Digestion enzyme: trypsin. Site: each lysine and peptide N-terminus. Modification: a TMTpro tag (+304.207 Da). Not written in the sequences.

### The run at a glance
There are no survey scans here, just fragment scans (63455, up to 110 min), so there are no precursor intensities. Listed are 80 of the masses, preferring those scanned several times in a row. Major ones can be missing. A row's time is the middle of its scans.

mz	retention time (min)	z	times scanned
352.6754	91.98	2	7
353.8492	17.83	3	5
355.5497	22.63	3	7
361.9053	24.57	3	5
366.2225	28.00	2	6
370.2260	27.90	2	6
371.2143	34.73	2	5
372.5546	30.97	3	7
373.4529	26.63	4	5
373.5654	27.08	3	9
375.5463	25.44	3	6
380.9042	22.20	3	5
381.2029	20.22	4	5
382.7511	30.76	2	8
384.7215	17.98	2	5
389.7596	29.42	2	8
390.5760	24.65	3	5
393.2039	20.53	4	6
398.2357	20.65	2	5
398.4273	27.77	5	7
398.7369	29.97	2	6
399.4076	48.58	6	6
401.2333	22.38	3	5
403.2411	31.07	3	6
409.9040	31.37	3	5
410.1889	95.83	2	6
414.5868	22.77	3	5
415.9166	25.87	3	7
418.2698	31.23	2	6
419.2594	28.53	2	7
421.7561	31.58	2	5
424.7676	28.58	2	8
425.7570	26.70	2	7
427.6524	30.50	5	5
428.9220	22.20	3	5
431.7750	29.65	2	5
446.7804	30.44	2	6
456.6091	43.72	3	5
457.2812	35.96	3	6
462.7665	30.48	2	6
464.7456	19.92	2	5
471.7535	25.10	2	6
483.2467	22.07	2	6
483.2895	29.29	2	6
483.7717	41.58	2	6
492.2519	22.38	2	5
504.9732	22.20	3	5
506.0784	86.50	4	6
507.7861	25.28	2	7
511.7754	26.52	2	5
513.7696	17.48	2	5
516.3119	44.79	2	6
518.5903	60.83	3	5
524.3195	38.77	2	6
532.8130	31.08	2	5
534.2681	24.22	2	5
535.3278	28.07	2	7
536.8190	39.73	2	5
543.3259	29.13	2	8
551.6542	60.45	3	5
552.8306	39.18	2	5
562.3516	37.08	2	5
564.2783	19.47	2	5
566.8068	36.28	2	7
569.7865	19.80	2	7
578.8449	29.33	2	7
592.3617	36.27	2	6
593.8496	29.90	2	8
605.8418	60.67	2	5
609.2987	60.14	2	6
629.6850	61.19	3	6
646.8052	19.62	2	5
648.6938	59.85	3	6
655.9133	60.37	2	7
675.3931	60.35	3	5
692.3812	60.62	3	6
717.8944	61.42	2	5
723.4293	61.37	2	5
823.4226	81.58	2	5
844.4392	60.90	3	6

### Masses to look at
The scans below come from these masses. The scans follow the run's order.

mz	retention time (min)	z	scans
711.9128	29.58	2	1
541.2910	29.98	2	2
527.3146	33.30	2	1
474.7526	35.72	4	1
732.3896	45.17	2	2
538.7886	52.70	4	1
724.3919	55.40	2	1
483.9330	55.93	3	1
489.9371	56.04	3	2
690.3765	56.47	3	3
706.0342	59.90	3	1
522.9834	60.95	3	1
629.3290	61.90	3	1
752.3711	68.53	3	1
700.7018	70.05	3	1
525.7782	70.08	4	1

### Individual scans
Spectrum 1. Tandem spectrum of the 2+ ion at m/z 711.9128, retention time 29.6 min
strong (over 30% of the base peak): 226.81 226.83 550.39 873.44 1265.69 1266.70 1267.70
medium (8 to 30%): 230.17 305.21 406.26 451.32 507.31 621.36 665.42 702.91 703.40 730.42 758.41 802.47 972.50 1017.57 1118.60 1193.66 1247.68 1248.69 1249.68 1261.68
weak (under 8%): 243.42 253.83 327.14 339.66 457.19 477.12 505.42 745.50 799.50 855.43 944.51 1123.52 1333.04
Candidate sequences: {"TTNHDVK": 0.99}
Peak labels:
m/z 305.21: cleaved tag
m/z 406.26: b1+
m/z 451.32: y1+
m/z 507.31: b2+
m/z 550.39: y2+
m/z 621.36: b3+
m/z 665.42: y3+
m/z 702.91: prec-H2O++
m/z 703.40: prec-NH3++
m/z 730.42: a4+
m/z 758.41: b4+
m/z 802.47: y4+
m/z 855.43: b5-H2O+
m/z 873.44: b5+
m/z 944.51: a6+
m/z 972.50: b6+
m/z 1017.57: y6+

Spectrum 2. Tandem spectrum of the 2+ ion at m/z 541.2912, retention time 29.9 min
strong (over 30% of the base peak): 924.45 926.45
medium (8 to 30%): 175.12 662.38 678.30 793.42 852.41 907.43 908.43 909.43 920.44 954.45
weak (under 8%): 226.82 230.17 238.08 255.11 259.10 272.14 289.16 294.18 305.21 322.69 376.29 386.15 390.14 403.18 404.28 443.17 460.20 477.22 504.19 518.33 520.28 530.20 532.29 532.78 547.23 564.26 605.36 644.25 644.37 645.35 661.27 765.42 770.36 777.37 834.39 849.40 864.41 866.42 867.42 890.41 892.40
Candidate sequences: {"VNSGMNR": 0.99}
Peak labels:
m/z 175.12: y1+
m/z 259.10: int NSG
m/z 272.14: y2-NH3+
m/z 289.16: y2+
m/z 305.21: cleaved tag
m/z 376.29: a1+
m/z 390.14: int NSGM
m/z 403.18: y3-NH3+
m/z 404.28: b1+
m/z 460.20: y4-NH3+
m/z 477.22: y4+
m/z 518.33: b2+
m/z 532.29: prec-H2O++
m/z 532.78: prec-NH3++
m/z 547.23: y5-NH3+
m/z 564.26: y5+
m/z 605.36: b3+
m/z 644.37: b4-H2O+
m/z 645.35: b4-NH3+
m/z 661.27: y6-NH3+
m/z 662.38: b4+
m/z 678.30: y6+
m/z 765.42: a5+
m/z 793.42: b5+

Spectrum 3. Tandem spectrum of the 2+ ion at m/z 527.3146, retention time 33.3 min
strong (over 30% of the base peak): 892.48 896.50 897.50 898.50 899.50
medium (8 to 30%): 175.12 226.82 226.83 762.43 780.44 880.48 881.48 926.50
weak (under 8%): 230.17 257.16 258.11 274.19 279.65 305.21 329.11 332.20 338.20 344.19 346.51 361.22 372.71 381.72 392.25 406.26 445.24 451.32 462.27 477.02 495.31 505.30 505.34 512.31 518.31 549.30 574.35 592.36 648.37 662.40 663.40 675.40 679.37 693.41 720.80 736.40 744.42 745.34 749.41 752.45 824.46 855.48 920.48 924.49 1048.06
Candidate sequences: {"TVSTSVR": 0.99}
Peak labels:
m/z 175.12: y1+
m/z 257.16: y2-NH3+
m/z 274.19: y2+
m/z 305.21: cleaved tag
m/z 344.19: y3-NH3+
m/z 361.22: y3+
m/z 406.26: b1+
m/z 445.24: y4-NH3+
m/z 462.27: y4+
m/z 505.34: b2+
m/z 518.31: prec-H2O++
m/z 549.30: y5+
m/z 574.35: b3-H2O+
m/z 592.36: b3+
m/z 648.37: y6+
m/z 675.40: b4-H2O+
m/z 693.41: b4+
m/z 752.45: a5+
m/z 762.43: b5-H2O+
m/z 780.44: b5+

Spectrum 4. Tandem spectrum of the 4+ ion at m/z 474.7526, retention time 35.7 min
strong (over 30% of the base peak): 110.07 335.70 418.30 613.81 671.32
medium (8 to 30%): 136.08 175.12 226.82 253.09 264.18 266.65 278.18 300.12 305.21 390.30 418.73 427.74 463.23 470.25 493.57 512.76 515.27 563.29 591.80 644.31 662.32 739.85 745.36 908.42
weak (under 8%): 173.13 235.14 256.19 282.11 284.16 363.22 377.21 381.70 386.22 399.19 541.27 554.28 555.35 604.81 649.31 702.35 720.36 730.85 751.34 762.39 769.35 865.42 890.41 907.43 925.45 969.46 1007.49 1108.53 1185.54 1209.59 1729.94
Candidate sequences: {"IHDTTVYTESNRR": 0.99}
Peak labels:
m/z 110.07: imm. H
m/z 136.08: imm. Y
m/z 175.12: y1+
m/z 253.09: int HD
m/z 266.65: y4++
m/z 278.18: b2++
m/z 305.21: cleaved tag
m/z 335.70: b3++
m/z 377.21: b4-H2O++
m/z 381.70: y6++
m/z 386.22: b4++
m/z 390.30: a1+
m/z 418.30: b1+
m/z 427.74: b5-H2O++
m/z 463.23: y7++
m/z 470.25: prec-H2O++++
m/z 493.57: y12+++
m/z 512.76: y8++
m/z 515.27: y4-NH3+
m/z 554.28: y9-H2O++
m/z 555.35: b2+
m/z 563.29: y9++
m/z 604.81: y10-H2O++
m/z 613.81: y10++
m/z 644.31: y5-NH3+
m/z 662.32: y11-H2O++
m/z 671.32: y11++
m/z 730.85: y12-H2O++
m/z 739.85: y12++
m/z 745.36: y6-NH3+
m/z 762.39: y6+
m/z 908.42: y7-NH3+
m/z 925.45: y7+
m/z 1007.49: y8-NH3+
m/z 1209.59: y10-NH3+

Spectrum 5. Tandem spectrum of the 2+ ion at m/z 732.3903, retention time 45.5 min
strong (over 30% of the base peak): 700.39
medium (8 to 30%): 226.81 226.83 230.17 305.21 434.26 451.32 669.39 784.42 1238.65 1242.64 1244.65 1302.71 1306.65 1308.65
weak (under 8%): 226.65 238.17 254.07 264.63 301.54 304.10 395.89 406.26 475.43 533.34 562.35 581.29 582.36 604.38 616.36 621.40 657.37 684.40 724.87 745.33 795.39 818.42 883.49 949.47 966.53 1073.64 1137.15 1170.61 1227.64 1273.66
Candidate sequences: {"EM[+15.9949]VDSMK": 0.99}
Peak labels:
m/z 305.21: cleaved tag
m/z 406.26: a1+
m/z 434.26: b1+
m/z 451.32: y1+
m/z 581.29: b2+
m/z 582.36: y2+
m/z 616.36: b3-CH4SO+
m/z 669.39: y3+
m/z 700.39: prec-CH4SO++
m/z 784.42: y4+
m/z 795.39: b4+
m/z 818.42: b5-CH4SO+
m/z 883.49: y5+

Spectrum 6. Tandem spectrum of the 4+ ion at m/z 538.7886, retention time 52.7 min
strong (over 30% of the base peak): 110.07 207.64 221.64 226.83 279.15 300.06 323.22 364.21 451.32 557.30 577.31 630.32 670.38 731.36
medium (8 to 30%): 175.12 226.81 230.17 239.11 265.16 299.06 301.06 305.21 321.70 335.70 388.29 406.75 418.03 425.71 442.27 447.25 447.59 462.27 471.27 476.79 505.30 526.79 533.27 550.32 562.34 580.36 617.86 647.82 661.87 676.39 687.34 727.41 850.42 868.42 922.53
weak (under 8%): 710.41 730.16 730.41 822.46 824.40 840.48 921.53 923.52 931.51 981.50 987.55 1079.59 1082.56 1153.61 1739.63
Candidate sequences: {"HDLGLTETLHTPAGTER": 0.99}
Peak labels:
m/z 110.07: imm. H
m/z 175.12: y1+
m/z 221.64: b1++
m/z 239.11: int HT
m/z 279.15: b2++
m/z 305.21: cleaved tag
m/z 335.70: b3++
m/z 364.21: b4++
m/z 425.71: y8-H2O++
m/z 442.27: b1+
m/z 462.27: b6-H2O++
m/z 471.27: b6++
m/z 526.79: b7-H2O++
m/z 533.27: y5+
m/z 557.30: b2+
m/z 577.31: b8-H2O++
m/z 630.32: y6+
m/z 647.82: y12-H2O++
m/z 670.38: b3+
m/z 727.41: b4+
m/z 731.36: y7+
m/z 840.48: b5+
m/z 850.42: y8-H2O+
m/z 868.42: y8+
m/z 923.52: b6-H2O+
m/z 981.50: y9+
m/z 1082.56: y10+
m/z 1153.61: b8-H2O+

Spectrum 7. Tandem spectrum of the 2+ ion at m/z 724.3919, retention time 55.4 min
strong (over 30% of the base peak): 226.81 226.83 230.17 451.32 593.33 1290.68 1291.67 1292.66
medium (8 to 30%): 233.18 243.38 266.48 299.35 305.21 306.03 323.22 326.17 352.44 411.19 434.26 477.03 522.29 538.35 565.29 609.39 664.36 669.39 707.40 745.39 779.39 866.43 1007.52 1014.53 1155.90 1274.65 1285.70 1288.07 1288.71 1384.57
Against scan 5, the neutral mass is about 16.00 Da lighter. Recurring here: scan 5's b1+, y1+ and y3+. Shifted by that mass: scan 5's b2+ to 565.29, b4+ to 779.39.
Candidate sequences: {"EMVDSMK": 0.98}
Peak labels:
m/z 305.21: cleaved tag
m/z 434.26: b1+
m/z 451.32: y1+
m/z 565.29: b2+
m/z 664.36: b3+
m/z 669.39: y3+
m/z 779.39: b4+
m/z 866.43: b5+
m/z 1014.53: y6+

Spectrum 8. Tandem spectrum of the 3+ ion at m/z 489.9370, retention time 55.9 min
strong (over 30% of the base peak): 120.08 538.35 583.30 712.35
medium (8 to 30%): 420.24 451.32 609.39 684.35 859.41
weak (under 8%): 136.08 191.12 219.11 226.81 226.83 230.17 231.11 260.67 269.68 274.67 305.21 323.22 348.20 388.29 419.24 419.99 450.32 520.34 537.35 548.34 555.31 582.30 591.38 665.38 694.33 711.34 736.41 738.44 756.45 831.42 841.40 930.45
Candidate sequences: {"DYEFASK": 0.99}
Peak labels:
m/z 120.08: imm. F
m/z 136.08: imm. Y
m/z 191.12: int FA-CO
m/z 219.11: int FA
m/z 260.67: y2-H2O++
m/z 269.68: y2++
m/z 305.21: cleaved tag
m/z 420.24: b1+
m/z 451.32: y1+
m/z 520.34: y2-H2O+
m/z 538.35: y2+
m/z 555.31: a2+
m/z 583.30: b2+
m/z 591.38: y3-H2O+
m/z 609.39: y3+
m/z 684.35: a3+
m/z 694.33: b3-H2O+
m/z 712.35: b3+
m/z 738.44: y4-H2O+
m/z 756.45: y4+
m/z 831.42: a4+
m/z 841.40: b4-H2O+
m/z 859.41: b4+
m/z 930.45: b5+

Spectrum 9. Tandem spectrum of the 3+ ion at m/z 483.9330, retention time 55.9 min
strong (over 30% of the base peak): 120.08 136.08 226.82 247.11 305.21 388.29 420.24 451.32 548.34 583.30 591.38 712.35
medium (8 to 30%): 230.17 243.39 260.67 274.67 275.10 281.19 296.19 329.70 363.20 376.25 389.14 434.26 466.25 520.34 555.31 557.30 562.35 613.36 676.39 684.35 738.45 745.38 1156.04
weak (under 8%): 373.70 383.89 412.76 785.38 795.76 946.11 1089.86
Against scan 8, this peptide measures about 18.01 Da lighter. Shared peaks include that scan's b1+, b2+, b3+ and y1+. Shifted by that mass, divided by the ion's charge: scan 8's y2+ to 520.34, y2++ to 260.67, y3+ to 591.38, y4+ to 738.45.
Candidate sequences: {"DYEFAS[-18.0106]K": 0.90}
Peak labels:
m/z 120.08: imm. F
m/z 136.08: imm. Y
m/z 260.67: y2++
m/z 296.19: y3++
m/z 305.21: cleaved tag
m/z 420.24: b1+
m/z 451.32: y1+
m/z 520.34: y2+
m/z 555.31: a2+
m/z 583.30: b2+
m/z 591.38: y3+
m/z 684.35: a3+
m/z 712.35: b3+
m/z 738.45: y4+

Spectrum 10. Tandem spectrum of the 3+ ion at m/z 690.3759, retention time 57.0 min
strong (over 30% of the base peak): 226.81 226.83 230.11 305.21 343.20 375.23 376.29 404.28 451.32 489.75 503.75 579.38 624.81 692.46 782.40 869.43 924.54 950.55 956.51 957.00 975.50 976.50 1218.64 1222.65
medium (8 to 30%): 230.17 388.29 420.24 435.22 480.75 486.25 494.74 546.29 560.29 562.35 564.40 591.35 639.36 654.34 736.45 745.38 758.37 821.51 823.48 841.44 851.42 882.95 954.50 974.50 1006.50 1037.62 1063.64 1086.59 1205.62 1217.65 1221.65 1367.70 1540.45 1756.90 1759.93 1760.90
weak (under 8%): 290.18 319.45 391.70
Candidate sequences: {"DFSQSHLEEIQK": 0.85, "DFSQSHIEEIQK": 0.15}
The sequence fits with Ile and with Leu.
Peak labels, assuming the first:
m/z 305.21: cleaved tag
m/z 420.24: b1+
m/z 451.32: y1+
m/z 494.74: b6-H2O++
m/z 503.75: b6++
m/z 560.29: b7++
m/z 562.35: y2-NH3+
m/z 579.38: y2+
m/z 624.81: b8++
m/z 654.34: b3+
m/z 692.46: y3+
m/z 782.40: b4+
m/z 821.51: y4+
m/z 841.44: a5+
m/z 851.42: b5-H2O+
m/z 869.43: b5+
m/z 950.55: y5+
m/z 1006.50: b6+
m/z 1063.64: y6+

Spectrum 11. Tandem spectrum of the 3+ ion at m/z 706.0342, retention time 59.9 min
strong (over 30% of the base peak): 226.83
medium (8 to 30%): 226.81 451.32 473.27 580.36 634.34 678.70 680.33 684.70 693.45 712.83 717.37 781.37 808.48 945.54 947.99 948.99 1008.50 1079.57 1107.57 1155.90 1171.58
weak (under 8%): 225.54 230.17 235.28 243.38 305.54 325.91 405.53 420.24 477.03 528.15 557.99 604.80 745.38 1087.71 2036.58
Candidate sequences: {"DVDM[+15.9949]FSGVHDIEK": 0.99}
Peak labels:
m/z 420.24: b1+
m/z 451.32: y1+
m/z 473.27: y5++
m/z 580.36: y2+
m/z 634.34: b3+
m/z 684.70: prec-CH4SO+++
m/z 693.45: y3+
m/z 717.37: b4-CH4SO+
m/z 781.37: b4+
m/z 808.48: y4+
m/z 945.54: y5+
m/z 1008.50: b7-CH4SO+
m/z 1107.57: b8-CH4SO+

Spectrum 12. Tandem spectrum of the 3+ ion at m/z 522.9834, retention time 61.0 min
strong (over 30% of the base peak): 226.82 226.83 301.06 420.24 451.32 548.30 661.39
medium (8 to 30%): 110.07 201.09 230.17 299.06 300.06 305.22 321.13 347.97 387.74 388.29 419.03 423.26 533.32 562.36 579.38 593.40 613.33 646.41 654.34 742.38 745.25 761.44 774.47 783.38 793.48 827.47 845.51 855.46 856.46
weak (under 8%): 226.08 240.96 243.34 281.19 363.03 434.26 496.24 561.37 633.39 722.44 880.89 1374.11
Candidate sequences: {"DLLQAEAAK": 0.99}
Peak labels:
m/z 305.22: cleaved tag
m/z 420.24: b1+
m/z 451.32: y1+
m/z 533.32: b2+
m/z 593.40: y3+
m/z 646.41: b3+
m/z 722.44: y4+
m/z 774.47: b4+
m/z 793.48: y5+
m/z 845.51: b5+

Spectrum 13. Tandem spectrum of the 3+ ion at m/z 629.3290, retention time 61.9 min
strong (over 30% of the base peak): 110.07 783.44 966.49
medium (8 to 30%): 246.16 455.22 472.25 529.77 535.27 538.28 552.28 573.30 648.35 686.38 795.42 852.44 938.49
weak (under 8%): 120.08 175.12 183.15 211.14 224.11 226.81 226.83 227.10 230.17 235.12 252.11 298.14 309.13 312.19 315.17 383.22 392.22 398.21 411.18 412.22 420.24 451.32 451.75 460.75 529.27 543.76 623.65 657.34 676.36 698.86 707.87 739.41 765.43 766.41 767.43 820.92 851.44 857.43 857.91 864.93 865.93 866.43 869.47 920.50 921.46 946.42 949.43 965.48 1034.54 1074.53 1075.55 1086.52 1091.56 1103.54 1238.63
Candidate sequences: {"DDLFGNHPLTPEAR": 0.99}
Peak labels:
m/z 110.07: imm. H
m/z 120.08: imm. F
m/z 175.12: y1+
m/z 183.15: int PL-CO
m/z 211.14: int PL
m/z 224.11: int NH-CO
m/z 227.10: int PE
m/z 235.12: int HP
m/z 246.16: y2+
m/z 252.11: int NH
m/z 298.14: int PEA
m/z 309.13: int GNH
m/z 312.19: int PLT
m/z 383.22: y7-H2O++
m/z 392.22: y7++
m/z 420.24: b1+
m/z 451.75: y8-H2O++
m/z 455.22: y4-NH3+
m/z 460.75: y8++
m/z 472.25: y4+
m/z 535.27: b2+
m/z 543.76: b7-NH3++
m/z 552.28: b7++
m/z 573.30: y5+
m/z 623.65: prec-NH3+++
m/z 648.35: b3+
m/z 657.34: b9++
m/z 676.36: y12++
m/z 686.38: y6+
m/z 698.86: b10-H2O++
m/z 707.87: b10++
m/z 765.43: y7-H2O+
m/z 766.41: y7-NH3+
m/z 767.43: a4+
m/z 783.44: y7+
m/z 795.42: b4+
m/z 820.92: b12++
m/z 852.44: b5+
m/z 920.50: y8+
m/z 938.49: a6+
m/z 966.49: b6+
m/z 1034.54: y9+
m/z 1074.53: y10-NH3+
m/z 1075.55: a7+
m/z 1086.52: b7-NH3+
m/z 1091.56: y10+
m/z 1103.54: b7+
m/z 1238.63: y11+

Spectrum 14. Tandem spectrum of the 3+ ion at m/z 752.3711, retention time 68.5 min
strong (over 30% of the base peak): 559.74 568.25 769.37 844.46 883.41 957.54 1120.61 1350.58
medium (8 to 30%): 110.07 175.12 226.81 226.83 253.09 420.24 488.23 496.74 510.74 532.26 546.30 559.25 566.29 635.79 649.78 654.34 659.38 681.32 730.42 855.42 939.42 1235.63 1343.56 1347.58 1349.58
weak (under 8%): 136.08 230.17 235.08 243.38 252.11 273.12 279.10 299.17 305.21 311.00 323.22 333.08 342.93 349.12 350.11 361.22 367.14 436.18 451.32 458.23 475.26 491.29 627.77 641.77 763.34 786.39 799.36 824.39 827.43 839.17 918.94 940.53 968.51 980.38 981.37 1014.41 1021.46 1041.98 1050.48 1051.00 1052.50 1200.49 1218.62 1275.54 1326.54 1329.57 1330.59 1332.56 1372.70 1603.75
Candidate sequences: {"DYADNHDYINALANSVR": 0.99}
Peak labels:
m/z 110.07: imm. H
m/z 136.08: imm. Y
m/z 175.12: y1+
m/z 252.11: int NH
m/z 253.09: int HD
m/z 273.12: int ANS
m/z 279.10: int DY
m/z 299.17: int INA
m/z 305.21: cleaved tag
m/z 361.22: y3+
m/z 367.14: int DNH
m/z 420.24: b1+
m/z 458.23: y4-NH3+
m/z 475.26: y4+
m/z 510.74: b6++
m/z 546.30: y5+
m/z 559.25: b7-H2O++
m/z 559.74: b7-NH3++
m/z 568.25: b7++
m/z 649.78: b8++
m/z 654.34: b3+
m/z 659.38: y6+
m/z 730.42: y7+
m/z 763.34: b10++
m/z 769.37: b4+
m/z 827.43: y8-NH3+
m/z 844.46: y8+
m/z 855.42: a5+
m/z 883.41: b5+
m/z 957.54: y9+
m/z 1120.61: y10+
m/z 1218.62: y11-NH3+
m/z 1235.63: y11+
m/z 1372.70: y12+
Likely also present: WMSDDLYDR, 2+, precursor 752.86. Ions: y4+ 566.29, y5+ 681.32, b4+ 824.39, b5+ 939.42, y8+ 1014.41, b6+ 1052.50, b8+ 1330.59

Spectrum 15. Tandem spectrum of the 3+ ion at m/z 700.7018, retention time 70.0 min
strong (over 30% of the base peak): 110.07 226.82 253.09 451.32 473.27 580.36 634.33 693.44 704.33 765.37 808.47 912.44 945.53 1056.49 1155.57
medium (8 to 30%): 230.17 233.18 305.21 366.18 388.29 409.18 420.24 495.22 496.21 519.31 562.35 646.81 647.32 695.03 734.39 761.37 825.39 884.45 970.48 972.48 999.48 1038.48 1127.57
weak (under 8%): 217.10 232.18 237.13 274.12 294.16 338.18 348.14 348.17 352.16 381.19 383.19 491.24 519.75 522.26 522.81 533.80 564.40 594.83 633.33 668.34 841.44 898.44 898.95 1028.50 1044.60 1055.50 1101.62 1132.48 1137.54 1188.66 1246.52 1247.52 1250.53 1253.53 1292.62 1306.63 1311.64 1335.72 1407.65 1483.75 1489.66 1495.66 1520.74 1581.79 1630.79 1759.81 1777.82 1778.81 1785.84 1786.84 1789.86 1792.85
Relative to scan 11, this peptide measures about 16.00 Da lighter. The peaks in common include that scan's b1+, b3+, y1+, y2+, y3+, y4+, y5+ and y5++. Moved by the same mass: scan 11's b4+ to 765.37.
Candidate sequences: {"DVDMFSGVHDIEK": 0.99}
Peak labels:
m/z 110.07: imm. H
m/z 237.13: int VH
m/z 253.09: int HD
m/z 294.16: int GVH
m/z 305.21: cleaved tag
m/z 352.16: int VHD
m/z 366.18: int HDI
m/z 381.19: int SGVH
m/z 409.18: int GVHD
m/z 420.24: b1+
m/z 451.32: y1+
m/z 473.27: y5++
m/z 495.22: int HDIE
m/z 519.31: b2+
m/z 522.81: y6++
m/z 562.35: y2-H2O+
m/z 580.36: y2+
m/z 594.83: y8++
m/z 634.33: b3+
m/z 646.81: b9++
m/z 647.32: b9++ iso1
m/z 693.44: y3+
m/z 695.03: prec-NH3+++
m/z 704.33: b10++
m/z 765.37: b4+
m/z 808.47: y4+
m/z 825.39: b12++
m/z 884.45: a5+
m/z 912.44: b5+
m/z 945.53: y5+
m/z 999.48: b6+
m/z 1028.50: a7+
m/z 1038.48: b7-H2O+
m/z 1044.60: y6+
m/z 1056.49: b7+
m/z 1101.62: y7+
m/z 1127.57: a8+
m/z 1137.54: b8-H2O+
m/z 1155.57: b8+
m/z 1188.66: y8+
m/z 1292.62: b9+
m/z 1335.72: y9+
m/z 1407.65: b10+
m/z 1520.74: b11+
m/z 1581.79: y11+

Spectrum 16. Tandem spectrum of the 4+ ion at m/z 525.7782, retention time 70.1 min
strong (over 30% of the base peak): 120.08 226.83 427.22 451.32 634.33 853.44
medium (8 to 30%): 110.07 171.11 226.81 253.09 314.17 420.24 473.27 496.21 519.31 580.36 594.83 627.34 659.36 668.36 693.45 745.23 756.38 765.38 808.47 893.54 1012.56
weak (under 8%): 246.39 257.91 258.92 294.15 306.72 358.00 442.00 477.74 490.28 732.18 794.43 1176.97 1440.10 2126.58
Same neutral mass as scan 15, in a different charge state and at about the same time. The peaks in common include that scan's b3+, b4+, y1+, y2+, y3+, y4+, y5++ and y8++.
Candidate sequences: {"DVDMFSGVHDIEK": 0.99}
Peak labels:
m/z 110.07: imm. H
m/z 120.08: imm. F
m/z 253.09: int HD
m/z 294.15: int GVH
m/z 420.24: b1+
m/z 451.32: y1+
m/z 473.27: y5++
m/z 519.31: b2+
m/z 580.36: y2+
m/z 594.83: y8++
m/z 634.33: b3+
m/z 659.36: y9-H2O++
m/z 668.36: y9++
m/z 693.45: y3+
m/z 765.38: b4+
m/z 808.47: y4+

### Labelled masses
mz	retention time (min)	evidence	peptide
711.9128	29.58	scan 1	TTNHDVK
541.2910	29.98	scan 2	VNSGMNR
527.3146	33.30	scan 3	TVSTSVR
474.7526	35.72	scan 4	IHDTTVYTESNRR
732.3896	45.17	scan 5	EM[+15.9949]VDSMK
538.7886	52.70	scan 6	HDLGLTETLHTPAGTER
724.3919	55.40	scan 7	EMVDSMK
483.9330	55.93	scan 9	DYEFAS[-18.0106]K
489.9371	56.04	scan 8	DYEFASK
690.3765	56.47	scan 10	DFSQSHLEEIQK
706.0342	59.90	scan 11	DVDM[+15.9949]FSGVHDIEK
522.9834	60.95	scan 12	DLLQAEAAK
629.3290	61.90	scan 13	DDLFGNHPLTPEAR
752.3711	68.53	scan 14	DYADNHDYINALANSVR
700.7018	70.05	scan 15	DVDMFSGVHDIEK
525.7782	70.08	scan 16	DVDMFSGVHDIEK